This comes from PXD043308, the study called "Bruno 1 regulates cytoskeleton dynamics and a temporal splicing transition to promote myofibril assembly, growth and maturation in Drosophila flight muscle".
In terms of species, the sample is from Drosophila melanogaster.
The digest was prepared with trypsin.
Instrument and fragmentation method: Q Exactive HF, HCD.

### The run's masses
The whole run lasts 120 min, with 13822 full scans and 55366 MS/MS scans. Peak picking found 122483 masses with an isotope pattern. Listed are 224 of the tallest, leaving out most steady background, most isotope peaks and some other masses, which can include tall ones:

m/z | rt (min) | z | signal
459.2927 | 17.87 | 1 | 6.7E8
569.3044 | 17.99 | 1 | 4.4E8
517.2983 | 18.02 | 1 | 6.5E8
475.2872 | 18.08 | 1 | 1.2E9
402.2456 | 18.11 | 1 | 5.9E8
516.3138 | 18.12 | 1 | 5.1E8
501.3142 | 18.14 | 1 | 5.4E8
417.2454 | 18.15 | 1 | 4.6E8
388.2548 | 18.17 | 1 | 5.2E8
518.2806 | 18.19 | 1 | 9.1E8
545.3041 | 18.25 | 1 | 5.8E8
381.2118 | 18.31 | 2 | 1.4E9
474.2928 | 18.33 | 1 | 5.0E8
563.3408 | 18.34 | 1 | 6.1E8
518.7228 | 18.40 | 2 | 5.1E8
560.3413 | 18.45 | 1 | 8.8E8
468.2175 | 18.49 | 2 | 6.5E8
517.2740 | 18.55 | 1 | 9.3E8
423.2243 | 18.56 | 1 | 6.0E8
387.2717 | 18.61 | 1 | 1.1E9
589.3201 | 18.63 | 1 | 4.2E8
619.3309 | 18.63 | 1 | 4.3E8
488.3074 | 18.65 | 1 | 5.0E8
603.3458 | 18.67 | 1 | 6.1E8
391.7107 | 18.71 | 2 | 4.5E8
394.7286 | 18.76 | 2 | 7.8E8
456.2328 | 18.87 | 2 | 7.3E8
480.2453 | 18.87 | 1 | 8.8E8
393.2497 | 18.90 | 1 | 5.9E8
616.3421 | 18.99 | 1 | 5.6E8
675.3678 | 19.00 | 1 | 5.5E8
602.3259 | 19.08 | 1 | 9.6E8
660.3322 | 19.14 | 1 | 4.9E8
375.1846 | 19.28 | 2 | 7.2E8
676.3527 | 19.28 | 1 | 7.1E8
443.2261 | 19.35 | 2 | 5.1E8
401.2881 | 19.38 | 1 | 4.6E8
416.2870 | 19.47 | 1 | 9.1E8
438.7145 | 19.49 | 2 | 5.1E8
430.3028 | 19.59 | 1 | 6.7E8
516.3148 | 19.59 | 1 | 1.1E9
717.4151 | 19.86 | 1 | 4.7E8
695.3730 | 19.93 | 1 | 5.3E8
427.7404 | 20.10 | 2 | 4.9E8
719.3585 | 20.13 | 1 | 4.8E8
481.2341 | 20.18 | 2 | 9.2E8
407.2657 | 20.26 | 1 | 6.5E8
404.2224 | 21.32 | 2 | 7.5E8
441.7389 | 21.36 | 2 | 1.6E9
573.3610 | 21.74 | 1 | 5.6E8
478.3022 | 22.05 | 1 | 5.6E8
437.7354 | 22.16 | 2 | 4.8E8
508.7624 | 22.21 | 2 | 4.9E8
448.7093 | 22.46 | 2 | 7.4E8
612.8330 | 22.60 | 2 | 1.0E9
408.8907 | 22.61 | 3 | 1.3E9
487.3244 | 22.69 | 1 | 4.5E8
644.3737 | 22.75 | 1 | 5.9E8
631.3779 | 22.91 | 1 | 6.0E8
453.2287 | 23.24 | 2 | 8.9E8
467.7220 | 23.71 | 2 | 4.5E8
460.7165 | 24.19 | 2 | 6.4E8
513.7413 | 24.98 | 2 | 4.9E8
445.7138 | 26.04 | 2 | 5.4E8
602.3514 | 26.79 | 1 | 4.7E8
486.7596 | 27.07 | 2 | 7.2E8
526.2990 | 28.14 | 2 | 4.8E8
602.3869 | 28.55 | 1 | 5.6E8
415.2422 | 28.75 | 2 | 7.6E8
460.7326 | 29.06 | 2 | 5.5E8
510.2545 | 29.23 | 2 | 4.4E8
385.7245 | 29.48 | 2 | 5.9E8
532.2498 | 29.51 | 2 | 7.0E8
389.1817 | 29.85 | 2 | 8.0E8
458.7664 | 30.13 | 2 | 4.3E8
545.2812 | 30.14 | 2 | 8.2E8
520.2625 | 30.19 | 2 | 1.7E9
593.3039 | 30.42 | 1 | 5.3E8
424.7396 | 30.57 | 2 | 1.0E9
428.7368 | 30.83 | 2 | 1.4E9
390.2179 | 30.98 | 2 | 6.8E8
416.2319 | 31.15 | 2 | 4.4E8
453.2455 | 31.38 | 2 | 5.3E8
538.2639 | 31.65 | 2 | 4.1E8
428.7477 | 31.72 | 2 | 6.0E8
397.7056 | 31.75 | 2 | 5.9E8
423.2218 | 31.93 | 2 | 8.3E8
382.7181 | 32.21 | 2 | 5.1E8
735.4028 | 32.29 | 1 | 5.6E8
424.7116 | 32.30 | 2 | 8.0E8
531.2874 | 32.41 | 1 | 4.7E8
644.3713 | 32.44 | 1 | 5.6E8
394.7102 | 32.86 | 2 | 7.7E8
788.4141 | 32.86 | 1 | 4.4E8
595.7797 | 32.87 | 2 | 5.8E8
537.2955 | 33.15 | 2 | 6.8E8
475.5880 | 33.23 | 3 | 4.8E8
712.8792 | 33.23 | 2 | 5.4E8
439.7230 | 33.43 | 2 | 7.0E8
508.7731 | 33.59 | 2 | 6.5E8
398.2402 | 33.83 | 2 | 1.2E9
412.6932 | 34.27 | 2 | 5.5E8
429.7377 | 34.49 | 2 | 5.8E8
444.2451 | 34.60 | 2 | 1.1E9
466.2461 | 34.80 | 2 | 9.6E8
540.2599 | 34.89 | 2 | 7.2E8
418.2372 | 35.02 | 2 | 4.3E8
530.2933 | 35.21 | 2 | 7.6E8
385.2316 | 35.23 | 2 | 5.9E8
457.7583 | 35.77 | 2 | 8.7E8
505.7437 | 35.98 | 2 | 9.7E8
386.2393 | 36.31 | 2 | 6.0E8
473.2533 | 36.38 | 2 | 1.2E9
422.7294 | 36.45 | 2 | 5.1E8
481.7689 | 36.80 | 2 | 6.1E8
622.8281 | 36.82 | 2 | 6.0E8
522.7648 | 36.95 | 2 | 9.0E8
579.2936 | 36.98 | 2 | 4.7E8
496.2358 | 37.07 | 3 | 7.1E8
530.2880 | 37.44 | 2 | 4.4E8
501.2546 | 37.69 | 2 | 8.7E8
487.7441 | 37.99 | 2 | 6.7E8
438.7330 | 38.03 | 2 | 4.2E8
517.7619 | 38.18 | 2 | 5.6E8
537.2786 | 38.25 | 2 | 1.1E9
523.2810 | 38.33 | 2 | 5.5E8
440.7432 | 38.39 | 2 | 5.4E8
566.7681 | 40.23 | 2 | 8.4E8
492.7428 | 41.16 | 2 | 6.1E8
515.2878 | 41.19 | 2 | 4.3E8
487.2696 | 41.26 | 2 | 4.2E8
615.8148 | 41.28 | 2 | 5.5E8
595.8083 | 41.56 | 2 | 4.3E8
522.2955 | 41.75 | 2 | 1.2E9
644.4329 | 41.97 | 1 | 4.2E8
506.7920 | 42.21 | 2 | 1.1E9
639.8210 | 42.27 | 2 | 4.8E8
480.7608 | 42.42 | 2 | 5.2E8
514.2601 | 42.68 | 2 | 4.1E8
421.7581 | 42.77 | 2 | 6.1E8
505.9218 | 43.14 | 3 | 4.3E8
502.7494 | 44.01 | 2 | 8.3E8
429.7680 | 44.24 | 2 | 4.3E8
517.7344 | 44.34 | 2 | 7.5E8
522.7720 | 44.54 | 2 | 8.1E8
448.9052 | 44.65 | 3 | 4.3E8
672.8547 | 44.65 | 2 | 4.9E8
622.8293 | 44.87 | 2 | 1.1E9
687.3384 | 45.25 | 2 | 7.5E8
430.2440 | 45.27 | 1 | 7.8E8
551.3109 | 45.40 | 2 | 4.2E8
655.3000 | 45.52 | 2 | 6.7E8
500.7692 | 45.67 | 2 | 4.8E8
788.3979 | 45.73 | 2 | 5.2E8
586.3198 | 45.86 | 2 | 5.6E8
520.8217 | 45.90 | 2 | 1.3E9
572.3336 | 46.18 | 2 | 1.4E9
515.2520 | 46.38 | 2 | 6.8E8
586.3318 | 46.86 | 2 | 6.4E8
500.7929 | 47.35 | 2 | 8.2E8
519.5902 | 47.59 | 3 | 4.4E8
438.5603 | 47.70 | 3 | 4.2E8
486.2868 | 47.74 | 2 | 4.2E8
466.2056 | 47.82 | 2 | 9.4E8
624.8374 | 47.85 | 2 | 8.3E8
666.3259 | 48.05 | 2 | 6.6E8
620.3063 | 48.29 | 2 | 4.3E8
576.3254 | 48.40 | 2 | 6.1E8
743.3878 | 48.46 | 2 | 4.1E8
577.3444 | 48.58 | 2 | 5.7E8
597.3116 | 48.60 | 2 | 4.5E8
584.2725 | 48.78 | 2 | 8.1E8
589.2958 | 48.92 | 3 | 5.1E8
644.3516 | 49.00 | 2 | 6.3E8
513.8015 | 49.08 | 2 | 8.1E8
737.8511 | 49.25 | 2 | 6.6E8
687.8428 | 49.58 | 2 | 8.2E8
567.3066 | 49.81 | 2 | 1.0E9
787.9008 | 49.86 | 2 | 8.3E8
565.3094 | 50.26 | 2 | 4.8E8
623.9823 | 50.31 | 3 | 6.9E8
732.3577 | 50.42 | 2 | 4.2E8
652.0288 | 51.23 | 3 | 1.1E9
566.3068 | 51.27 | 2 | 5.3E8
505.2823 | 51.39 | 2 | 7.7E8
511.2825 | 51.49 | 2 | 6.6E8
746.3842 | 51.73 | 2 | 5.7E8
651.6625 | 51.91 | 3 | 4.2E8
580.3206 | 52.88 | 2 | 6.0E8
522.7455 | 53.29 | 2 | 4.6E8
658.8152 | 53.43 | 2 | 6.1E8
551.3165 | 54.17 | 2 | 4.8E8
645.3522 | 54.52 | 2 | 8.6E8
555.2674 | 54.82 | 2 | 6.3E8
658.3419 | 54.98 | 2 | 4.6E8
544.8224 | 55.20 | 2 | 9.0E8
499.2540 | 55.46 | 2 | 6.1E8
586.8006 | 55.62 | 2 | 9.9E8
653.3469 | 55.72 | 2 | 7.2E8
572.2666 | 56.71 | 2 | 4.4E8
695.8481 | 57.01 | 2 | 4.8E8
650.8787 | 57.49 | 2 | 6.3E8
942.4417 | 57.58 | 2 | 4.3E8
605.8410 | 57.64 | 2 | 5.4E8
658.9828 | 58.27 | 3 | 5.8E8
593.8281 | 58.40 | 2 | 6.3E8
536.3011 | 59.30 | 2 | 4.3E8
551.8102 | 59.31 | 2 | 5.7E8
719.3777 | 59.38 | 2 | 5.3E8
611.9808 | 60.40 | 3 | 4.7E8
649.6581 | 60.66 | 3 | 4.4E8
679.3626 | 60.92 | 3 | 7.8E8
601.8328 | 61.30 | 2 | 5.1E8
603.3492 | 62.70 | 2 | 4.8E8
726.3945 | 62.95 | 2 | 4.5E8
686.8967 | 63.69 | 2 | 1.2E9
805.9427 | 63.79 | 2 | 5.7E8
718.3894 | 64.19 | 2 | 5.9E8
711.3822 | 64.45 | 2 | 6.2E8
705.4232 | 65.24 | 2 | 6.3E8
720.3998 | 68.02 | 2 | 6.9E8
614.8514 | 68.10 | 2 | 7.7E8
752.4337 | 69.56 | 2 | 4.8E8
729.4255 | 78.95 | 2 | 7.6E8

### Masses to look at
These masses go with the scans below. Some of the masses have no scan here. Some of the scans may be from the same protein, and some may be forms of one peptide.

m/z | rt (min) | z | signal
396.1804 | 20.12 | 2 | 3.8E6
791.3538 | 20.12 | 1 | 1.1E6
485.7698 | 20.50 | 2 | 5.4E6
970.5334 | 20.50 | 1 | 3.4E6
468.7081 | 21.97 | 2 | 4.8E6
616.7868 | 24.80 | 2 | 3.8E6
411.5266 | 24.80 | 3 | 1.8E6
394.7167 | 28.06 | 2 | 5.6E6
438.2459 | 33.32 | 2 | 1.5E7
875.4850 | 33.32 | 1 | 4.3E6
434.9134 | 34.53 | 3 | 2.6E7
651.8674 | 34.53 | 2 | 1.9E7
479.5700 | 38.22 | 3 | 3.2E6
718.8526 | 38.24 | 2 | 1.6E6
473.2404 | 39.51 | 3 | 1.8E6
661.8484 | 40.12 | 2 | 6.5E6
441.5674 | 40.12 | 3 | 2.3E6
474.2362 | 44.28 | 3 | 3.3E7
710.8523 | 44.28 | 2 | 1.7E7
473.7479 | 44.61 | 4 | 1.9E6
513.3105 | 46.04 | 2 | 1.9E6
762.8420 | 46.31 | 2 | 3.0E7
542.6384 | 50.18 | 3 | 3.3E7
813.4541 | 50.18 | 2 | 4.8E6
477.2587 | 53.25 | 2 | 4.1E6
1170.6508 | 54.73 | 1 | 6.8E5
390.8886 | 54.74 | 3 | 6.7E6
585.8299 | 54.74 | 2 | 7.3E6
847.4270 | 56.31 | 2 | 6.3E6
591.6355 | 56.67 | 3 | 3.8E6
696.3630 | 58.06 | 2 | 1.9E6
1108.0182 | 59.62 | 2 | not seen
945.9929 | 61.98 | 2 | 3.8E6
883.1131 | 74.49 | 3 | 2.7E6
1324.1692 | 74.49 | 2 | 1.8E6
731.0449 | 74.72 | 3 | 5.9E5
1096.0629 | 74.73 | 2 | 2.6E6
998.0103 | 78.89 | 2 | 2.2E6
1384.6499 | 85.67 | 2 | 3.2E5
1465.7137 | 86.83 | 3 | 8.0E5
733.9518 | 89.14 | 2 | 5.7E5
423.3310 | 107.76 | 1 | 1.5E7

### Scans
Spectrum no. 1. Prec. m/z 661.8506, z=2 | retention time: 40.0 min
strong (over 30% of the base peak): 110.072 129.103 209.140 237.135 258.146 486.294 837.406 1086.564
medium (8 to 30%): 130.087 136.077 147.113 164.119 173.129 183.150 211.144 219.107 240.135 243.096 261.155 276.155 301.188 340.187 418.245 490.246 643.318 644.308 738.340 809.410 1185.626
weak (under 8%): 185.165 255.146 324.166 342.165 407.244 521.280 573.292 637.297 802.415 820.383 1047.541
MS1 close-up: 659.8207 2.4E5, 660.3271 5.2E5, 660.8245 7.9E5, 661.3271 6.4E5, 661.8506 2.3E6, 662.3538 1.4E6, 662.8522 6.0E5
Ion assignments: 147.113 = y1 +K, 276.155 = y2 +E, 486.294 = y4 +PI, 802.415 = y7 +C[+57.0215]GV, 1086.564 = y10 +GLN, 1185.626 = y11 +V, 237.135 = b2 +HV, 407.244 = b4 +GL, 521.280 = b5 +N, 738.340 = b7 +C[+57.0215]G, 837.406 = b8 +V, 1047.541 = b10 +PI, 129.103 = y1-H2O, 130.087 = y1-NH3, 258.146 = y2-H2O, 820.383 = b8-NH3, 209.140 = a2, 809.410 = a8, 183.150 = PI-CO internal, 211.144 = PI internal, 340.187 = PIE internal, 110.072 = Imm-H
Peptide call: HVGLNC[+57.0215]GVPIEK
Confidence in the match: almost certain
Protein: HL08109p (Acaa, Q9VL70)

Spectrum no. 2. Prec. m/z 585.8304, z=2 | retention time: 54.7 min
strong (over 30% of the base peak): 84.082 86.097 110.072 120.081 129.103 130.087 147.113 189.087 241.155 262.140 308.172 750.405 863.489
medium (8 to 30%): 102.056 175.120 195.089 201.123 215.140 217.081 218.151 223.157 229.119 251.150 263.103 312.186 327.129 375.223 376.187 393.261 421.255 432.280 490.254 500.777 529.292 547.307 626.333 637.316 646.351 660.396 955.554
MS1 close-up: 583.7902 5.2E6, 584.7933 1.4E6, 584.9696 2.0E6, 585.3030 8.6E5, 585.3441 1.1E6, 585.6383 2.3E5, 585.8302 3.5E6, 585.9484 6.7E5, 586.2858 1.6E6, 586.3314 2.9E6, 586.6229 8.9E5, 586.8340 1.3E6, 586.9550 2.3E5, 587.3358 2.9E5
Ion assignments: 147.113 = y1 +K, 262.140 = y2 +D, 375.223 = y3 +L, 490.254 = y4 +D, 637.316 = y5 +F, 750.405 = y6 +I, 863.489 = y7 +L, 500.777 = y8++ +H, 529.292 = y9++ +G, 308.172 = b3 +LGH, 421.255 = b4 +L, 129.103 = y1-H2O, 130.087 = y1-NH3, 393.261 = a4, 195.089 = GH internal, 201.123 = DL-CO internal, 223.157 = HL-CO internal, 229.119 = DL internal, 251.150 = HL internal, 263.103 = FD internal, 376.187 = IFD internal, 84.082 = Imm-K-NH3, 86.097 = Imm-L/I, 110.072 = Imm-H, 120.081 = Imm-F
Peptide call: LGHLIFDLDK
Confidence in the match: almost certain
Protein: Small ribosomal subunit protein uS2m (mRpS2, Q8MSS7)

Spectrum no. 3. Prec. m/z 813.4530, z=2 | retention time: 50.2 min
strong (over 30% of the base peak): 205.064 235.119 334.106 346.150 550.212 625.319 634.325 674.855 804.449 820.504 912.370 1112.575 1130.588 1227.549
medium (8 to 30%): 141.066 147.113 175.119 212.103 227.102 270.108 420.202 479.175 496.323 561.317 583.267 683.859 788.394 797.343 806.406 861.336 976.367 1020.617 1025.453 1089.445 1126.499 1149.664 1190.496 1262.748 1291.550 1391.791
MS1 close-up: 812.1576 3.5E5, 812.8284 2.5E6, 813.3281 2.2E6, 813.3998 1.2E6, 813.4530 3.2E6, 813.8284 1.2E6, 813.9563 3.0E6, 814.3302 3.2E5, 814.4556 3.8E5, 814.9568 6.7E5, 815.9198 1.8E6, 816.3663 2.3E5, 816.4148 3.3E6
Ion assignments: 147.113 = y1 +K, 496.323 = y4 +HVI, 820.504 = y7 +PNL, 1020.617 = y9 +SI, 1149.664 = y10 +E, 1262.748 = y11 +L, 1391.791 = y12 +E, 235.119 = b2 +HP, 806.406 = b7, 1130.588 = b10 +PNL, 634.325 = b11++ +H, 683.859 = b12++ +V, 346.150 = b3-H2O, 788.394 = b7-H2O, 1112.575 = b10-H2O, 625.319 = b11-H2O++, 674.855 = b12-H2O++, 804.449 = precursor-H2O++, 212.103 = PN internal, 227.102 = PE internal, 561.317 = PNLHV internal
Peptide call: HPELESIPNLHVIK
Confidence in the match: almost certain
Protein: Small ribosomal subunit protein eS10B (RpS10b, Q9VWG3)
Probable co-eluting peptide: M[+15.9949]GETTIDM[+15.9949]MYGGMR (2+, m/z 812.83): 175.119 = y1, 205.064 = b2, 334.106 = b3, 420.202 = y4, 583.267 = y5, 861.336 = y7, 976.367 = y8, 1190.496 = y10, 1291.550 = y11

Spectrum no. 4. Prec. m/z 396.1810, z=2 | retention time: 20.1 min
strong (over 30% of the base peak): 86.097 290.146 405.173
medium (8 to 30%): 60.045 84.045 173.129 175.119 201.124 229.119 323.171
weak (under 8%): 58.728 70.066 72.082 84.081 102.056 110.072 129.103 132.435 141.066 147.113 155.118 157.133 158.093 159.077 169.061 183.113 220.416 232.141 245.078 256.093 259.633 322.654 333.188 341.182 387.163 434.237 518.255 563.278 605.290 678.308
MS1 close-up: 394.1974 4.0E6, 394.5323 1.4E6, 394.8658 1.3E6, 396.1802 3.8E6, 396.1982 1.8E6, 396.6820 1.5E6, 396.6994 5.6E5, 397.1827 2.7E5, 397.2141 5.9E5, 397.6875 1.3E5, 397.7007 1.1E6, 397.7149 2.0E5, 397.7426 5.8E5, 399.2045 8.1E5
Ion assignments: 175.119 = y1 +R, 290.146 = y2 +D, 405.173 = y3 +D, 518.255 = y4 +L, 259.633 = y4++, 605.290 = y5 +S, 158.093 = y1-NH3, 387.163 = y3-H2O, 322.654 = y6-H2O++, 169.061 = b2-H2O, 256.093 = b3-H2O, 102.056 = a1, 159.077 = a2, 173.129 = SL-CO internal, 183.113 = SL-H2O internal, 201.124 = SL internal, 60.045 = Imm-S, 84.045 = Imm-E-H2O, 86.097 = Imm-L/I
Peptide call: EGSLDDR
Confidence in the match: almost certain
Protein: Small ribosomal subunit protein uS2m (mRpS2, Q8MSS7)
Probable co-eluting peptide: LDETTGR (2+, m/z 396.20): 229.119 = b2, 232.141 = y2, 333.188 = y3, 434.237 = y4, 563.278 = y5, 678.308 = y6

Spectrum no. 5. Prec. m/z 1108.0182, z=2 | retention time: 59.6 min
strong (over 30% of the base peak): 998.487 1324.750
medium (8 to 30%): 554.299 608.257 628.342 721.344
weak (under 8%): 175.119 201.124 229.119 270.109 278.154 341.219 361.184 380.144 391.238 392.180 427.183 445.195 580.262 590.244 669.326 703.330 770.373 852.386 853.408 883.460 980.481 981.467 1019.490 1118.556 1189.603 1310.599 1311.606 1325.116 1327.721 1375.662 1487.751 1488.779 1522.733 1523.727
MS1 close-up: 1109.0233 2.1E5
Ion assignments: no ion series assigned
Peptide call: unknown

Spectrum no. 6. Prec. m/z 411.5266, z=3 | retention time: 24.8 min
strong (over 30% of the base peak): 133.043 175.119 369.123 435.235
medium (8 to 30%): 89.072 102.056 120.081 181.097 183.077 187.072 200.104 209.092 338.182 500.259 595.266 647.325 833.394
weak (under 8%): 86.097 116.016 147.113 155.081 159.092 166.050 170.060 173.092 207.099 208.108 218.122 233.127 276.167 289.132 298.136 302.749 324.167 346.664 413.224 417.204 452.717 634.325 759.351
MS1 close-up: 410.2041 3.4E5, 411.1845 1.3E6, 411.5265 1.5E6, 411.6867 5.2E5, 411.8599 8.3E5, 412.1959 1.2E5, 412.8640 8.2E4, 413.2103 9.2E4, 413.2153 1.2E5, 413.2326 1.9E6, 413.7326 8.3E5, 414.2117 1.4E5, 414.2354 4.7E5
Ion assignments: 175.119 = y1 +R, 276.167 = y2 +T, 413.224 = y3 +H, 500.259 = y4 +S, 647.325 = y5 +F, 324.167 = y5++, 833.394 = y7 +GE, 417.204 = y7++, 452.717 = y8++ +A, 200.104 = b2 +AQ, 759.351 = y6-NH3, 183.077 = b2-NH3, 102.056 = Imm-E, 120.081 = Imm-F
Peptide call: AQEAGEFSHTR
Confidence in the match: almost certain
Protein: Small ribosomal subunit protein uS2m (mRpS2, Q8MSS7)

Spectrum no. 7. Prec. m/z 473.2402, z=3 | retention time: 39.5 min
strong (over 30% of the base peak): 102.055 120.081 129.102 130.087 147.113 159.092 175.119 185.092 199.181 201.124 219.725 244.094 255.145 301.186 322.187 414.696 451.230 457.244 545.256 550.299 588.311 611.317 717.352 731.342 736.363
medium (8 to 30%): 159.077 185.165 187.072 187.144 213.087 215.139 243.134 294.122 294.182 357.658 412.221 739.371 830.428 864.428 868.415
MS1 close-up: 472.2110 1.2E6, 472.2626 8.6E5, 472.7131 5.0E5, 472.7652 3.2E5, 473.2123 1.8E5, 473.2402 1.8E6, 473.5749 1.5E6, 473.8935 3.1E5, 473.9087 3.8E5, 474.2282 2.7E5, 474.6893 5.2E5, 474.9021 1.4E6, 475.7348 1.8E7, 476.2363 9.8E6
Ion assignments: 175.119 = y1 +R, 322.187 = y2 +F, 451.230 = y3 +E, 550.299 = y4 +V, 736.363 = y6 +GE, 864.428 = y8 +GA, 457.244 = b5, 611.317 = b7 +PG, 739.371 = b9 +AG, 868.415 = b10 +E, 102.055 = Imm-E, 120.081 = Imm-F
Peptide call: KGDVGPGAGEVEFR
Confidence in the match: almost certain
Protein: Small ribosomal subunit protein eS10B (RpS10b, Q9VWG3)

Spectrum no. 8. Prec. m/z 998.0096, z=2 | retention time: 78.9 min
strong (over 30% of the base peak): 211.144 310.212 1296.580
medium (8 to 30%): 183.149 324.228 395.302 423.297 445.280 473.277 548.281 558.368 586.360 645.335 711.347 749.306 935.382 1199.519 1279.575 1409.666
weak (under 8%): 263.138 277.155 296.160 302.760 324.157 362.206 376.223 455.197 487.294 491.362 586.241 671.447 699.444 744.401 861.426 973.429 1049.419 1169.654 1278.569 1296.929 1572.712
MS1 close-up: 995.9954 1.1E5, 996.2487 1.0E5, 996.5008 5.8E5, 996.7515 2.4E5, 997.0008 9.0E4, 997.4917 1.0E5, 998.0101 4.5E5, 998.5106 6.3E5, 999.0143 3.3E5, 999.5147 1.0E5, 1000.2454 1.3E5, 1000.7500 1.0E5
Ion assignments: 362.206 = y3 +NTK, 548.281 = y4 +W, 711.347 = y5 +Y, 973.429 = y7 +MM, 1199.519 = y9 +PE, 1296.580 = y10 +P, 1409.666 = y11 +L, 1572.712 = y12 +Y, 211.144 = b2 +IP, 324.228 = b3 +L, 423.297 = b4 +V, 586.360 = b5 +Y, 699.444 = b6 +L, 1278.569 = y10-H2O, 183.149 = a2, 395.302 = a4, 558.368 = a5, 671.447 = a6, 263.138 = VY internal, 277.155 = YL internal, 310.212 = PLV internal, 324.157 = PPE internal, 376.223 = LVY internal, 455.197 = PPEM internal, 473.277 = PLVY internal, 586.241 = PPEMM internal
Peptide call: IPLVYLPPEMMYWNTK
Confidence in the match: almost certain
Protein: Lipid storage droplets surface-binding protein 1 (Lsd-1, Q9VCI3)

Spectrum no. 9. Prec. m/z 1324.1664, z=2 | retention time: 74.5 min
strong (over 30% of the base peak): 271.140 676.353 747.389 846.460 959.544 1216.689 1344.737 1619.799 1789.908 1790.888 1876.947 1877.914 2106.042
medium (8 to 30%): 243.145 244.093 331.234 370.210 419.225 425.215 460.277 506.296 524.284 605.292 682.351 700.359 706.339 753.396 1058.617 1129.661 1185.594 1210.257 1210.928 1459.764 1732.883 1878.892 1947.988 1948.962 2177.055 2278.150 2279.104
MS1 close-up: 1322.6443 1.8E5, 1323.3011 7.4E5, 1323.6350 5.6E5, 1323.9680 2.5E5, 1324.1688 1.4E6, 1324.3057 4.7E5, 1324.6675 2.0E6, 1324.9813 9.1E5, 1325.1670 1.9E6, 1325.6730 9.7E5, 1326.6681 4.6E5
Ion assignments: 331.234 = y3 +ALK, 460.277 = y4 +E, 676.353 = y6 +SE, 747.389 = y7 +A, 846.460 = y8 +V, 959.544 = y9 +I, 1058.617 = y10 +V, 1129.661 = y11 +A, 1216.689 = y12 +S, 1344.737 = y14 +GA, 1459.764 = y15 +D, 1619.799 = y16 +C[+57.0215], 1732.883 = y17 +I, 1789.908 = y18 +G, 1876.947 = y19 +S, 1947.988 = y20 +A, 2106.042 = y22 +GT, 2177.055 = y23 +A, 2278.150 = y24 +T, 271.140 = b3 +NGV, 370.210 = b4 +V, 700.359 = b8, 524.284 = b6-H2O, 682.351 = b8-H2O, 753.396 = b9-H2O, 243.145 = a3, 244.093 = DGA internal
Peptide call: NGVVTAGTASGIC[+57.0215]DGASAVIVASEEALK
Confidence in the match: almost certain
Protein: HL08109p (Acaa, Q9VL70)

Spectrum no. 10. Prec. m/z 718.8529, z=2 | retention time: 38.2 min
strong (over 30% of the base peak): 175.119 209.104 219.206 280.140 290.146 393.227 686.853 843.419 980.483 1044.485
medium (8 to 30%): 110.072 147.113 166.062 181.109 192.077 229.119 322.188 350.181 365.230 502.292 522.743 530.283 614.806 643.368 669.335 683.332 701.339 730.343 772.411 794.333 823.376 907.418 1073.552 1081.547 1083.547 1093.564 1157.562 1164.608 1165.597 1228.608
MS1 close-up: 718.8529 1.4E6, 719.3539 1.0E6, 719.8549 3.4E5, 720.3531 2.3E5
Ion assignments: 175.119 = y1 +R, 290.146 = y2 +D, 794.333 = y6, 907.418 = y7 +I, 1044.485 = y8 +H, 522.743 = y8++, 1157.562 = y9 +L, 1228.608 = y10 +A, 614.806 = y10++, 683.332 = y11++ +H, 209.104 = b2 +AH, 280.140 = b3 +A, 393.227 = b4 +L, 530.283 = b5 +H, 643.368 = b6 +I, 322.188 = b6++, 772.411 = b7 +E, 843.419 = y7-CH4SO, 980.483 = y8-CH4SO, 1093.564 = y9-CH4SO, 1164.608 = y10-CH4SO, 181.109 = a2, 365.230 = a4, 502.292 = a5, 686.853 = precursor-CH4SO++, 110.072 = Imm-H
Peptide call: AHALHIELM[+15.9949]DDR
Confidence in the match: almost certain
Protein: Paramyosin, short form (Prm, P35416)

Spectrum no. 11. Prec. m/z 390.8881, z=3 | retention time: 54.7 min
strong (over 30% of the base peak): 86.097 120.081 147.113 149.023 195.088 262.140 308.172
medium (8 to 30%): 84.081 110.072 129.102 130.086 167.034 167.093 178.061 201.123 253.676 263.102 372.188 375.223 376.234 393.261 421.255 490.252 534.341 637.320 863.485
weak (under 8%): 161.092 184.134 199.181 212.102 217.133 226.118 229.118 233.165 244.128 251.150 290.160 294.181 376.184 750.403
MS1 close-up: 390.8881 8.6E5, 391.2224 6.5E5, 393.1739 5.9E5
Same neutral mass as scan 2, in a different charge state and at about the same time. The peaks in common include that scan's b4, y1, y2, y3, y4, y5, y6 and y7.
Ion assignments: 147.113 = y1 +K, 262.140 = y2 +D, 375.223 = y3 +L, 490.252 = y4 +D, 637.320 = y5 +F, 750.403 = y6 +I, 863.485 = y7 +L, 308.172 = b3 +LGH, 421.255 = b4 +L, 534.341 = b5 +I, 129.102 = y1-H2O, 130.086 = y1-NH3, 244.128 = y2-H2O, 290.160 = b3-H2O, 393.261 = a4, 167.093 = GH-CO internal, 195.088 = GH internal, 201.123 = DL-CO internal, 229.118 = DL internal, 251.150 = HL internal, 263.102 = FD internal, 376.184 = IFD internal, 84.081 = Imm-K-NH3, 86.097 = Imm-L/I, 110.072 = Imm-H, 120.081 = Imm-F
Peptide call: LGHLIFDLDK
Confidence in the match: almost certain
Protein: Small ribosomal subunit protein uS2m (mRpS2, Q8MSS7)

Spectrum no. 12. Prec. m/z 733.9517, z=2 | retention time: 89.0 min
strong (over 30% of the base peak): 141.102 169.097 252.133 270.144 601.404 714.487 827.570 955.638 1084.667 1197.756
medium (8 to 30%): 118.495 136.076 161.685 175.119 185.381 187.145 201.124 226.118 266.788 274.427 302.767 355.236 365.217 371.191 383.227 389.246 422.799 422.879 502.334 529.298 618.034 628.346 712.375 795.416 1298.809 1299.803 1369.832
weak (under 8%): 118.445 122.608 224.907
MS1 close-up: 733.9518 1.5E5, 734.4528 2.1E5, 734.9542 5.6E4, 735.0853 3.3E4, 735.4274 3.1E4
Ion assignments: 175.119 = y1 +R, 389.246 = y3 +LT, 502.334 = y4 +L, 601.404 = y5 +V, 714.487 = y6 +I, 827.570 = y7 +L, 955.638 = y8 +Q, 1084.667 = y9 +E, 1197.756 = y10 +L, 1298.809 = y11 +T, 1369.832 = y12 +A, 169.097 = b2 +PA, 270.144 = b3 +T, 383.227 = b4 +L, 252.133 = b3-H2O, 365.217 = b4-H2O, 141.102 = a2, 355.236 = a4, 371.191 = LEQ internal, 1299.803 = y11 isotope
Peptide call: PATLEQLIVLLTR
Confidence in the match: almost certain
Protein: Lipid storage droplets surface-binding protein 1 (Lsd-1, Q9VCI3)

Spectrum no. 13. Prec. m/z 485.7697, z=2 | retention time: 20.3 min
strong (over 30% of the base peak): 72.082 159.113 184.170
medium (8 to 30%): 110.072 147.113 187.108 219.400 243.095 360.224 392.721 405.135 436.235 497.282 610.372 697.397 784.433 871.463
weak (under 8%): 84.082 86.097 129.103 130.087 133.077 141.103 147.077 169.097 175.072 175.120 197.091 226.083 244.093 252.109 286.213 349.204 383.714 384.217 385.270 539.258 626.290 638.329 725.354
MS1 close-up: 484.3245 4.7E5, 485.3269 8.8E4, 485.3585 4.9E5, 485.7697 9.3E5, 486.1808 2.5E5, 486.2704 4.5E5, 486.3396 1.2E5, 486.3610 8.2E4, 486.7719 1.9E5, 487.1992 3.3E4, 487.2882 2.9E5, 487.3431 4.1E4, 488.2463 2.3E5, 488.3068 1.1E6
Ion assignments: 147.113 = y1 +K, 360.224 = y3 +NV, 497.282 = y4 +H, 610.372 = y5 +L, 697.397 = y6 +S, 349.204 = y6++, 784.433 = y7 +S, 392.721 = y7++, 871.463 = y8 +S, 436.235 = y8++, 187.108 = b2 +VS, 725.354 = b7, 129.103 = y1-H2O, 130.087 = y1-NH3, 383.714 = y7-H2O++, 169.097 = b2-H2O, 159.113 = a2, 147.077 = SS-CO internal, 175.072 = SS internal, 252.109 = HN internal, 72.082 = Imm-V, 84.082 = Imm-K-NH3, 86.097 = Imm-L/I, 110.072 = Imm-H
Peptide call: VSSSLHNVK
Confidence in the match: almost certain
Protein: Paramyosin, short form (Prm, P35416)

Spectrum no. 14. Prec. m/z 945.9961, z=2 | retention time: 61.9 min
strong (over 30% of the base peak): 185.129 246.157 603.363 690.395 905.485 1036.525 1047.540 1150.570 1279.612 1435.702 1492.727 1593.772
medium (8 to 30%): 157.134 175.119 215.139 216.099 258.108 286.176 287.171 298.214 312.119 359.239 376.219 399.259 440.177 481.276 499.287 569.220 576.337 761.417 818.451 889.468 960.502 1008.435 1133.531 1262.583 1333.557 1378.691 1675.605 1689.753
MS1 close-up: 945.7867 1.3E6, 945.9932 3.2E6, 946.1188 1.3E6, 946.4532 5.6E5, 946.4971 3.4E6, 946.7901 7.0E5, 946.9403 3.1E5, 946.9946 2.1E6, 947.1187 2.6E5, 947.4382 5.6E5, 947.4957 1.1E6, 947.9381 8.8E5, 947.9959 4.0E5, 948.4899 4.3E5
Ion assignments: 175.119 = y1 +R, 246.157 = y2 +A, 359.239 = y3 +I, 603.363 = y5 +PF, 690.395 = y6 +S, 818.451 = y7 +Q, 905.485 = y8 +S, 1036.525 = y9 +M, 1150.570 = y10 +N, 1279.612 = y11 +E, 1378.691 = y12 +V, 1435.702 = y13 +G, 1492.727 = y14 +G, 1593.772 = y15 +T, 185.129 = b2 +IA, 298.214 = b3 +L, 399.259 = b4 +T, 1262.583 = y11-NH3, 157.134 = a2, 215.139 = LT internal, 216.099 = SQ internal, 286.176 = ALT internal
Peptide call: IALTGGVENMSQSPFIAR
Confidence in the match: almost certain
Protein: HL08109p (Acaa, Q9VL70)

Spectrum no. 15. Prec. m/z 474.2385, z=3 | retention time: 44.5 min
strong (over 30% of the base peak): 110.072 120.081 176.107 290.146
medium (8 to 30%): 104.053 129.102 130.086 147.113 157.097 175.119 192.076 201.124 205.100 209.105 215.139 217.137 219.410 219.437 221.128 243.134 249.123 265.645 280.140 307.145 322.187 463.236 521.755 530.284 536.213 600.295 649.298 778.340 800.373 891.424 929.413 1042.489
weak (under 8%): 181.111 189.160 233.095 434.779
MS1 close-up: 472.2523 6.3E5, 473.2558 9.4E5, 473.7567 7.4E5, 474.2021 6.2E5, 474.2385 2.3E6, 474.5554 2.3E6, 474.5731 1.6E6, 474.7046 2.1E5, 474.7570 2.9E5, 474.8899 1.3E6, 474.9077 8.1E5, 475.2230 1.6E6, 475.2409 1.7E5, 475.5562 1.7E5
Against scan 10, this peptide measures about 16.00 Da lighter. Recurring here: that scan's b2, b3, b5, b6++, y1 and y2. Moved by the same mass: scan 10's y6 to 778.340, y7 to 891.424.
Ion assignments: 175.119 = y1 +R, 290.146 = y2 +D, 536.213 = y4 +MD, 649.298 = y5 +L, 778.340 = y6 +E, 891.424 = y7 +I, 209.105 = b2 +AH, 280.140 = b3 +A, 530.284 = b5 +LH, 265.645 = b5++, 322.187 = b6++ +I, 181.111 = a2, 104.053 = Imm-M, 110.072 = Imm-H
Peptide call: AHALHIELMDDR
Confidence in the match: almost certain
Protein: Paramyosin, short form (Prm, P35416)
Probable co-eluting peptide: FTMLEEAHGVC[+57.0215]K (3+, m/z 474.56): 147.113 = y1, 249.123 = b2, 307.145 = y2, 463.236 = y4, 600.295 = y5, 800.373 = y7, 929.413 = y8

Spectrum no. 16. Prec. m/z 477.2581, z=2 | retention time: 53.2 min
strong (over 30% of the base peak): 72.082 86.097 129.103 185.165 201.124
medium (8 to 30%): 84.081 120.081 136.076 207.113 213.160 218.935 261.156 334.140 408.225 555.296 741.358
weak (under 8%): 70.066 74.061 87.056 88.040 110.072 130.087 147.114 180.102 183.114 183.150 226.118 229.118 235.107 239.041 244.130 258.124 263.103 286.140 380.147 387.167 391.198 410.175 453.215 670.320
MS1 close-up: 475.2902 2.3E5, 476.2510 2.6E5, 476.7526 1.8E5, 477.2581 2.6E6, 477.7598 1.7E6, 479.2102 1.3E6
Ion assignments: 147.114 = y1 +K, 261.156 = y2 +N, 408.225 = y3 +F, 555.296 = y4 +F, 670.320 = y5 +D, 741.358 = y6 +A, 213.160 = b2 +LV, 129.103 = y1-H2O, 130.087 = y1-NH3, 244.130 = y2-NH3, 391.198 = y3-NH3, 185.165 = a2, 235.107 = DF-CO internal, 263.103 = DF internal, 286.140 = VAD internal, 334.140 = ADF internal, 410.175 = DFF internal, 72.082 = Imm-V, 84.081 = Imm-K-NH3, 86.097 = Imm-L/I, 87.056 = Imm-N, 88.040 = Imm-D, 120.081 = Imm-F
Peptide call: LVADFFNK
Confidence in the match: almost certain
Protein: SD22712p (CG5377, Q8MRU8)

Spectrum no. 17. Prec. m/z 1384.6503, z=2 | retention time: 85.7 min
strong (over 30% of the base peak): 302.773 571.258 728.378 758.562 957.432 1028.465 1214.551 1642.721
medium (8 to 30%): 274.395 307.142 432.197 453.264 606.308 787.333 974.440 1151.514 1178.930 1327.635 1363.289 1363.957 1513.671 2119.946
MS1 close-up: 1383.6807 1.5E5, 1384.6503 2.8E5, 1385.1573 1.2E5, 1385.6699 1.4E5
Ion assignments: 307.142 = y2 +C[+57.0215]K, 571.258 = y4 +TY, 787.333 = y6 +TD, 957.432 = y8 +GL, 1028.465 = y9 +A, 1214.551 = y10 +W, 1327.635 = y11 +L, 1513.671 = y13 +DA, 1642.721 = y14 +E, 2119.946 = y18
Peptide call: FGTTLGASYNLEDALWAGLTDTYC[+57.0215]K as its M+1 isotope
Confidence in the match: highly likely
Protein: HL08109p (Acaa, Q9VL70)

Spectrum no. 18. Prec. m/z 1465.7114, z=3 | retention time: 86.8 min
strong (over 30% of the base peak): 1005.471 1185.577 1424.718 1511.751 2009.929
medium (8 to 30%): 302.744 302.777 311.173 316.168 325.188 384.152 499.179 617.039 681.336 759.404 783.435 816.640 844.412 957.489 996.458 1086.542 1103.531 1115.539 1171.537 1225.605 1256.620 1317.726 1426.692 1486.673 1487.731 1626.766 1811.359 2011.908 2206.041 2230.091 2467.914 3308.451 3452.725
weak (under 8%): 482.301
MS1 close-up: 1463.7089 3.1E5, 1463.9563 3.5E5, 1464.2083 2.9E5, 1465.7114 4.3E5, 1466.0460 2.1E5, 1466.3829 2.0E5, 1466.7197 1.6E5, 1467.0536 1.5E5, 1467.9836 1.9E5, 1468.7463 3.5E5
Ion assignments: 681.336 = y5, 844.412 = y6 +Y, 957.489 = y7 +L, 1086.542 = y8 +E, 1185.577 = y9 +V, 1256.620 = y10 +A, 1424.718 = y12 +PA, 1511.751 = y13 +S, 1626.766 = y14 +D, 2009.929 = y18, 1005.471 = y18++, 2206.041 = y20 +PV, 1103.531 = y20++, 316.168 = b3 +MAI, 996.458 = y18-H2O++, 325.188 = PNL internal, 384.152 = PGND internal, 499.179 = PGNDD internal
Peptide call: MAIPTIGIVDSNC[+57.0215]NPNLITYPVPGNDDSPAAVELYC[+57.0215]NLFK as its M+2 isotope
Confidence in the match: about even
Other candidates: MAIPTIGIVDSNC[+57.0215]NPN[+0.9840]LITYPVPGNDDSPAAVELYC[+57.0215]NLFK as its M+1 isotope, less likely; MAIPTIGIVDSN[+0.9840]C[+57.0215]NPNLITYPVPGNDDSPAAVELYC[+57.0215]NLFK as its M+1 isotope, less likely; MAIPTIGIVDSNC[+57.0215]N[+0.9840]PNLITYPVPGNDDSPAAVELYC[+57.0215]NLFK as its M+1 isotope, less likely
Deamidation and a 13C precursor both add about 1 Da.
Protein: Small ribosomal subunit protein uS2m (mRpS2, Q8MSS7)

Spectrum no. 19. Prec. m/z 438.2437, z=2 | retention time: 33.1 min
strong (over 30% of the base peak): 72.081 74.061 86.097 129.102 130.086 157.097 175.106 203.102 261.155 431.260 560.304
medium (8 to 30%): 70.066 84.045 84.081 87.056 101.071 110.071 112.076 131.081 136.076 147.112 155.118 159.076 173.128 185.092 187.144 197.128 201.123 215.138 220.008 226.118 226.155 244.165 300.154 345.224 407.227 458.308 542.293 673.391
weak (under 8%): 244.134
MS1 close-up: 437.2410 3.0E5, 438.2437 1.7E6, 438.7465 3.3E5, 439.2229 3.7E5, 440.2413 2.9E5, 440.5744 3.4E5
Ion assignments: 147.112 = y1 +K, 261.155 = y2 +N, 431.260 = y4 +GL, 560.304 = y5 +E, 673.391 = y6 +I, 203.102 = b2 +TT, 129.102 = y1-H2O, 130.086 = y1-NH3, 542.293 = y5-H2O, 185.092 = b2-H2O, 74.061 = a1, 175.106 = a2, 187.144 = TI-CO internal, 197.128 = TI-H2O internal, 215.138 = TI internal, 300.154 = IEG internal, 84.045 = Imm-E-H2O, 84.081 = Imm-K-NH3, 86.097 = Imm-L/I, 87.056 = Imm-N
Peptide call: TTIEGLNK
Confidence in the match: almost certain
Protein: HL08109p (Acaa, Q9VL70)

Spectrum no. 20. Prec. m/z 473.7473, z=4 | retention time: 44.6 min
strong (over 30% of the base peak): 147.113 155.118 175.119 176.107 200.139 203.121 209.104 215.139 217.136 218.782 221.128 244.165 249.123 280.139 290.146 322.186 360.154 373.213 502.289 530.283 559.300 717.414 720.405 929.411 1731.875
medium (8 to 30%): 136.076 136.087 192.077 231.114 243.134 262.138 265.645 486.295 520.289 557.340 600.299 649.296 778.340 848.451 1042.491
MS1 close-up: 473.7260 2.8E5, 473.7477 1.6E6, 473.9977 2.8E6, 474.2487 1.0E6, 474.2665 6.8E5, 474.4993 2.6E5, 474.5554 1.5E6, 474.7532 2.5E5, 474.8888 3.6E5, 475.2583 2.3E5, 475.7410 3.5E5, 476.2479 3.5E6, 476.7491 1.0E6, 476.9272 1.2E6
Relative to scan 10, the neutral mass is about 455.27 Da heavier. Recurring here: that scan's b2, b3, b5 and b6++.
Ion assignments: 147.113 = y1 +K, 262.138 = y2 +D, 373.213 = y6++, 209.104 = b2 +AH, 280.139 = b3 +A, 530.283 = b5 +LH, 265.645 = b5++, 322.186 = b6++ +I, 502.289 = a5
Peptide call: AHALHIELM[+15.9949]DDRLVDK
Confidence in the match: highly likely
Protein: Paramyosin, short form (Prm, P35416)

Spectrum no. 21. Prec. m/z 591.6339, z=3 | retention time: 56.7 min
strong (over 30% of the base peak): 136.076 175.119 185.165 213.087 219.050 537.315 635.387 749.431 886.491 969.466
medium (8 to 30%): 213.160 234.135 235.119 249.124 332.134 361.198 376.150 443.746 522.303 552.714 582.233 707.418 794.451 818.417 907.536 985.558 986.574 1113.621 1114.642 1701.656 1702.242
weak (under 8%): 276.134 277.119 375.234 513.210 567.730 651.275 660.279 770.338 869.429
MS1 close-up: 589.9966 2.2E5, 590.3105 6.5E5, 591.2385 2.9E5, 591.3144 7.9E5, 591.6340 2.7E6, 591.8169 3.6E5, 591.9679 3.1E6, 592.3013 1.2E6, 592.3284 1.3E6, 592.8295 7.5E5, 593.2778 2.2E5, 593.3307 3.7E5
Ion assignments: 175.119 = y1 +R, 375.234 = y3 +TV, 522.303 = y4 +F, 635.387 = y5 +L, 749.431 = y6 +N, 886.491 = y7 +H, 443.746 = y7++, 985.558 = y8 +V, 1113.621 = y9 +Q, 818.417 = y13++, 235.119 = b2 +HP, 513.210 = b4 +DY, 660.279 = b5 +F, 332.134 = b3-H2O, 213.087 = PD internal, 249.124 = FT internal, 276.134 = FQ internal, 376.150 = PDY internal, 651.275 = PDYFQ internal, 136.076 = Imm-Y
Peptide call: HPDYFQVHNLFTVR
Confidence in the match: almost certain
Protein: Small ribosomal subunit protein uS2m (mRpS2, Q8MSS7)

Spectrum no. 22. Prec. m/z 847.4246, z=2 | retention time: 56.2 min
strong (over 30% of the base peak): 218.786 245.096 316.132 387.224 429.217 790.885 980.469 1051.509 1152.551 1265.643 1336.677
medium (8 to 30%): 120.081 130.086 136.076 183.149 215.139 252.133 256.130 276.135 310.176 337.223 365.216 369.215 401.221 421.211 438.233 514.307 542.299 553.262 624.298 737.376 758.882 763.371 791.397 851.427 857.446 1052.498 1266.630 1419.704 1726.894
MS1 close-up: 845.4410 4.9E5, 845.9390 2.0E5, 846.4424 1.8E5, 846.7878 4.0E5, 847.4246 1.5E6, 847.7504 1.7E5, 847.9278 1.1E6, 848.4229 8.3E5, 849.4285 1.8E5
Ion assignments: 310.176 = y2 +YK, 438.233 = y3 +Q, 553.262 = y4 +D, 624.298 = y5 +A, 737.376 = y6 +L, 851.427 = y7 +N, 980.469 = y8 +E, 1051.509 = y9 +A, 1152.551 = y10 +T, 1265.643 = y11 +L, 1336.677 = y12 +A, 790.885 = y14++ +PM[+15.9949], 429.217 = b4, 542.299 = b5 +L, 130.086 = y1-NH3, 421.211 = y3-NH3, 1419.704 = y13-CH4SO, 758.882 = y14-CH4SO++, 365.216 = b4-CH4SO, 183.149 = a2, 401.221 = a4, 514.307 = a5, 215.139 = LT internal, 245.096 = PM[+15.9949] internal, 316.132 = PM[+15.9949]A internal, 136.076 = Imm-Y
Peptide call: LPM[+15.9949]ALTAENLADQYK
Confidence in the match: almost certain
Protein: HL08109p (Acaa, Q9VL70)

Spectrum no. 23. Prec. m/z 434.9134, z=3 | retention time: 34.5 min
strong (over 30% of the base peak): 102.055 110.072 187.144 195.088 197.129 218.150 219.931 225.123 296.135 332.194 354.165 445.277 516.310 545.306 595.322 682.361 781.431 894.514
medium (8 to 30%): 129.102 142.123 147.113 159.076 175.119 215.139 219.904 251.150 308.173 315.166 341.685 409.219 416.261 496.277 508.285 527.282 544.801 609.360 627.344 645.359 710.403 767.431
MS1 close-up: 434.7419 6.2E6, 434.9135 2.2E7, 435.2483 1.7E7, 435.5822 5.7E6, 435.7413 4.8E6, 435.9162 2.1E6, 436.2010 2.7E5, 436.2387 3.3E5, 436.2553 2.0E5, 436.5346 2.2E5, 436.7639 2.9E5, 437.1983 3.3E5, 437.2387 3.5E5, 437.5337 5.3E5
Ion assignments: 175.119 = y1 +R, 416.261 = y3 +LQ, 545.306 = y4 +E, 682.361 = y5 +H, 341.685 = y5++, 781.431 = y6 +V, 894.514 = y7 +L, 544.801 = y9++ +GH, 595.322 = y10++ +T, 215.139 = b2 +IT, 409.219 = b4 +GH, 197.129 = b2-H2O, 187.144 = a2, 159.076 = TG internal, 195.088 = GH internal, 251.150 = HL internal, 296.135 = TGH internal, 308.173 = GHL internal, 102.055 = Imm-E, 110.072 = Imm-H
Peptide call: ITGHLVHELQR
Confidence in the match: almost certain
Protein: HL08109p (Acaa, Q9VL70)

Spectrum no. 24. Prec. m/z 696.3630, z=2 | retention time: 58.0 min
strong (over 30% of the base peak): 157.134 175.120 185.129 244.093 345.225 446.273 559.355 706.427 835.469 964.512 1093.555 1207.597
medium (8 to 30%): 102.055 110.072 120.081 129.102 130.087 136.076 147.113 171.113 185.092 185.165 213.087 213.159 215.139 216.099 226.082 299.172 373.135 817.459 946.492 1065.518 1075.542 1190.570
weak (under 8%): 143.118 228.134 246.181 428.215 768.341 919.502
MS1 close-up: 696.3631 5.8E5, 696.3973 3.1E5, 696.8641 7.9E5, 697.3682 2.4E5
Ion assignments: 175.120 = y1 +R, 345.225 = y3 +GI, 446.273 = y4 +T, 559.355 = y5 +I, 706.427 = y6 +F, 835.469 = y7 +E, 964.512 = y8 +E, 1093.555 = y9 +E, 1207.597 = y10 +N, 185.129 = b2 +AL, 299.172 = b3 +N, 428.215 = b4 +E, 817.459 = y7-H2O, 946.492 = y8-H2O, 1075.542 = y9-H2O, 1190.570 = y10-NH3, 157.134 = a2, 143.118 = GI-CO internal, 171.113 = GI internal, 215.139 = IT internal, 216.099 = NE-CO internal, 226.082 = NE-H2O internal, 228.134 = LN internal, 244.093 = NE internal, 373.135 = NEE internal, 102.055 = Imm-E, 120.081 = Imm-F
Peptide call: ALNEEEFITGIR
Confidence in the match: almost certain
Protein: GH08978p (Dmel\CG10126, Q86PF4)

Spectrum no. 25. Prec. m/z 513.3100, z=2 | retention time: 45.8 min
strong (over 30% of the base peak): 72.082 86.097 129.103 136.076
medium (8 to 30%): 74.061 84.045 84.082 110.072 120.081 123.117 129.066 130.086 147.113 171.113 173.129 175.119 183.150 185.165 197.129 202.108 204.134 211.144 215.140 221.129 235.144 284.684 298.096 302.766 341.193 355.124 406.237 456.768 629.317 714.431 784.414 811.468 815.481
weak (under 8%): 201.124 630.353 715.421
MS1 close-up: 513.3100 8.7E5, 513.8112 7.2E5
Ion assignments: 147.113 = y1 +K, 204.134 = y2 +G, 341.193 = y3 +H, 714.431 = y6 +FIL, 815.481 = y7 +T, 456.768 = y8++ +P, 211.144 = b2 +IP, 129.103 = y1-H2O, 130.086 = y1-NH3, 183.150 = a2, 74.061 = Imm-T, 84.082 = Imm-K-NH3, 86.097 = Imm-L/I, 110.072 = Imm-H, 120.081 = Imm-F
Peptide call: IPTFILHGK
Confidence in the match: almost certain
Protein: SD22712p (CG5377, Q8MRU8)

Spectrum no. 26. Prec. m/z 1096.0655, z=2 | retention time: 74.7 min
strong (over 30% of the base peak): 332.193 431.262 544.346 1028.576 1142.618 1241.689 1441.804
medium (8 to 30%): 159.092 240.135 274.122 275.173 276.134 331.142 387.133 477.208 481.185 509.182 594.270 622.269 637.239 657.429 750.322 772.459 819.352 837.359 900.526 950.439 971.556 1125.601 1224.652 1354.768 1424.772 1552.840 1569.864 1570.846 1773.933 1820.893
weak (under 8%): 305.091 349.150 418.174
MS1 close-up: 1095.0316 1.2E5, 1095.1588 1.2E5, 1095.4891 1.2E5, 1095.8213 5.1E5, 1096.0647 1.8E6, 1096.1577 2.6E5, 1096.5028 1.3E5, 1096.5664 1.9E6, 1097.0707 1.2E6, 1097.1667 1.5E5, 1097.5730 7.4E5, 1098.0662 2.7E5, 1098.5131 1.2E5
Ion assignments: 275.173 = y3 +GAK, 332.193 = y4 +G, 431.262 = y5 +V, 544.346 = y6 +L, 657.429 = y7 +I, 772.459 = y8 +D, 900.526 = y9 +Q, 971.556 = y10 +A, 1028.576 = y11 +G, 1142.618 = y12 +N, 1241.689 = y13 +V, 1354.768 = y14 +I, 1441.804 = y15 +S, 1569.864 = y16 +Q, 1773.933 = y18 +GF, 274.122 = b2 +LC[+57.0215], 331.142 = b3 +G, 418.174 = b4 +S, 622.269 = b6 +GF, 750.322 = b7 +Q, 837.359 = b8 +S, 950.439 = b9 +I, 1125.601 = y12-NH3, 1224.652 = y13-NH3, 1424.772 = y15-NH3, 1552.840 = y16-NH3, 819.352 = b8-H2O, 594.270 = a6, 276.134 = FQ internal, 305.091 = C[+57.0215]GS internal, 349.150 = GSGF internal
Peptide call: LC[+57.0215]GSGFQSIVNGAQDILVGGAK
Confidence in the match: almost certain
Protein: HL08109p (Acaa, Q9VL70)

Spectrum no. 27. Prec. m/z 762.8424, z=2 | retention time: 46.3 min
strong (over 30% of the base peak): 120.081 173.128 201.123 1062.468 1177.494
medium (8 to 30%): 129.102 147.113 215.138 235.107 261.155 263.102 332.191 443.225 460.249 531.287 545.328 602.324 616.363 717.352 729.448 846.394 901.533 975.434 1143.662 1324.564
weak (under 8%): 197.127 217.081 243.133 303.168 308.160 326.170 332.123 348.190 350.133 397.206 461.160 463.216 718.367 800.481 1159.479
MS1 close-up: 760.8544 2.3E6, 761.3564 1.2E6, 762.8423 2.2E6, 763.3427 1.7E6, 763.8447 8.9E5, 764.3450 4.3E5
Ion assignments: 147.113 = y1 +K, 261.155 = y2 +N, 332.191 = y3 +A, 460.249 = y4 +Q, 531.287 = y5 +A, 602.324 = y6 +A, 717.352 = y7 +D, 846.394 = y8 +E, 975.434 = y9 +E, 1062.468 = y10 +S, 1177.494 = y11 +D, 1324.564 = y12 +F, 201.123 = b2 +SL, 348.190 = b3 +F, 463.216 = b4 +D, 129.102 = y1-H2O, 443.225 = y4-NH3, 1159.479 = y11-H2O, 173.128 = a2, 217.081 = SE internal, 235.107 = FD-CO internal, 263.102 = FD internal, 332.123 = FDS-H2O internal, 350.133 = FDS internal, 120.081 = Imm-F
Peptide call: SLFDSEEDAAQANK
Confidence in the match: almost certain
Protein: MIP20553p (D5A7S0)

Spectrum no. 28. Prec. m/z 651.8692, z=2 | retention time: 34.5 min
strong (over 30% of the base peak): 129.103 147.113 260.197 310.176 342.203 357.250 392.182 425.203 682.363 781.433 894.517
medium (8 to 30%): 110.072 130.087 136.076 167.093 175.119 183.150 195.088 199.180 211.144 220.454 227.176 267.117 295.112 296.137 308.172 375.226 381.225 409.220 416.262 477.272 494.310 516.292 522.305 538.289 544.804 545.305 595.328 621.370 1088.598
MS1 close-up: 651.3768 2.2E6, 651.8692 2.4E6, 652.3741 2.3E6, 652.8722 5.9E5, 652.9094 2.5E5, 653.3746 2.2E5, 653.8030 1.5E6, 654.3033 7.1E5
Same neutral mass as scan 23, in a different charge state and at about the same time. The peaks in common include that scan's y1, y3, y4, y5, y6, y7, y9++ and y10++.
Ion assignments: 175.119 = y1 +R, 416.262 = y3 +LQ, 545.305 = y4 +E, 682.363 = y5 +H, 781.433 = y6 +V, 894.517 = y7 +L, 516.292 = y8++ +H, 1088.598 = y9 +G, 544.804 = y9++, 595.328 = y10++ +T, 409.220 = b4, 522.305 = b5 +L, 621.370 = b6 +V, 381.225 = a4, 494.310 = a5, 296.137 = TGH internal, 308.172 = GHL internal, 110.072 = Imm-H
Peptide call: ITGHLVHELQR
Confidence in the match: almost certain
Protein: HL08109p (Acaa, Q9VL70)

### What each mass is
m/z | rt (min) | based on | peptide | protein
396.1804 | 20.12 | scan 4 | EGSLDDR | mRpS2
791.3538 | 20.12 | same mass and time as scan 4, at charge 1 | EGSLDDR | mRpS2
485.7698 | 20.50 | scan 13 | VSSSLHNVK | Prm
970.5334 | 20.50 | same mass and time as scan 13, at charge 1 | VSSSLHNVK | Prm
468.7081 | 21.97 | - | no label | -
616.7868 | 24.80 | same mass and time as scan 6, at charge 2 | AQEAGEFSHTR | mRpS2
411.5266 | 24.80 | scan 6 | AQEAGEFSHTR | mRpS2
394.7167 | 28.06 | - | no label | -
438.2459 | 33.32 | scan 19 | TTIEGLNK | Acaa
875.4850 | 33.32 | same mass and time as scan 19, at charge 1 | TTIEGLNK | Acaa
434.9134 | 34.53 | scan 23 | ITGHLVHELQR | Acaa
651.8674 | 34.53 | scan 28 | ITGHLVHELQR | Acaa
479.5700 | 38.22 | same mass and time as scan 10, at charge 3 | AHALHIELM[+15.9949]DDR | Prm
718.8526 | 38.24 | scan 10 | AHALHIELM[+15.9949]DDR | Prm
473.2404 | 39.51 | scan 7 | KGDVGPGAGEVEFR | RpS10b
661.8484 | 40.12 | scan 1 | HVGLNC[+57.0215]GVPIEK | Acaa
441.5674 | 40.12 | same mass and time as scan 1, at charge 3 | HVGLNC[+57.0215]GVPIEK | Acaa
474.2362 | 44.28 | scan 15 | AHALHIELMDDR | Prm
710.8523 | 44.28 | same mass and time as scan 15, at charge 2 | AHALHIELMDDR | Prm
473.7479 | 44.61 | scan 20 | AHALHIELM[+15.9949]DDRLVDK | Prm
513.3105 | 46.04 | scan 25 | IPTFILHGK | SD22712p (Q8MRU8)
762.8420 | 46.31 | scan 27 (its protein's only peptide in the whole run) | SLFDSEEDAAQANK | MIP20553p (D5A7S0) (rests on one peptide)
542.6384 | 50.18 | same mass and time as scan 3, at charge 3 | HPELESIPNLHVIK | RpS10b
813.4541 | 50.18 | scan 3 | HPELESIPNLHVIK | RpS10b
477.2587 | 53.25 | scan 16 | LVADFFNK | SD22712p (Q8MRU8)
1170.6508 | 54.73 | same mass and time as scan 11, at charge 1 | LGHLIFDLDK | mRpS2
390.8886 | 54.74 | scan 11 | LGHLIFDLDK | mRpS2
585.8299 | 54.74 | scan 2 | LGHLIFDLDK | mRpS2
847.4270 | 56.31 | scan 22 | LPM[+15.9949]ALTAENLADQYK | Acaa
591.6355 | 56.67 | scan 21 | HPDYFQVHNLFTVR | mRpS2
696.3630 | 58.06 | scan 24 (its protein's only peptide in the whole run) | ALNEEEFITGIR | GH08978p (Q86PF4) (rests on one peptide)
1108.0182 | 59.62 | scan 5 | no label | -
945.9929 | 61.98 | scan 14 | IALTGGVENMSQSPFIAR | Acaa
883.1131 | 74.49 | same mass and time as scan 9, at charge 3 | NGVVTAGTASGIC[+57.0215]DGASAVIVASEEALK | Acaa
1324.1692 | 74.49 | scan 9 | NGVVTAGTASGIC[+57.0215]DGASAVIVASEEALK | Acaa
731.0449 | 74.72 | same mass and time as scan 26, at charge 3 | LC[+57.0215]GSGFQSIVNGAQDILVGGAK | Acaa
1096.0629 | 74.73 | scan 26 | LC[+57.0215]GSGFQSIVNGAQDILVGGAK | Acaa
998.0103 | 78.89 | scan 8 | IPLVYLPPEMMYWNTK | Lsd-1
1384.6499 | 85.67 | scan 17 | FGTTLGASYNLEDALWAGLTDTYC[+57.0215]K as its M+1 isotope | Acaa
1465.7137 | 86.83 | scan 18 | MAIPTIGIVDSNC[+57.0215]NPNLITYPVPGNDDSPAAVELYC[+57.0215]NLFK as its M+2 isotope (uncertain) | mRpS2
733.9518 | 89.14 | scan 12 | PATLEQLIVLLTR | Lsd-1
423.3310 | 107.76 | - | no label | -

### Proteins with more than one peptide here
- Scans 1, 9, 14, 17, 19, 22, 23, 26 and 28: 8 peptides of HL08109p (Acaa, Q9VL70). These scans cover residues 74-85, 93-132, 136-175, 229-236, 244-271 and 363-373 of its 398 residues.
- Scans 2, 4, 6, 11, 18 and 21: 5 peptides of Small ribosomal subunit protein uS2m (mRpS2, Q8MSS7). These scans cover residues 48-61, 74-80, 90-99, 138-148 and 194-233 of its 264 residues.
- Scans 3 and 7: 2 peptides of Small ribosomal subunit protein eS10B (RpS10b, Q9VWG3). These scans cover residues 32-45 and 138-151 of its 160 residues.
- Scans 8 and 12: 2 peptides of Lipid storage droplets surface-binding protein 1 (Lsd-1, Q9VCI3). These scans cover residues 92-107 and 289-301 of its 431 residues.
- Scans 10, 13, 15 and 20: 3 peptides of Paramyosin, short form (Prm, P35416). These scans cover residues 231-246 and 251-259 of its 640 residues.
- Scans 16 and 25: 2 peptides of SD22712p (CG5377, Q8MRU8). These scans cover residues 218-226 and 269-276 of its 278 residues.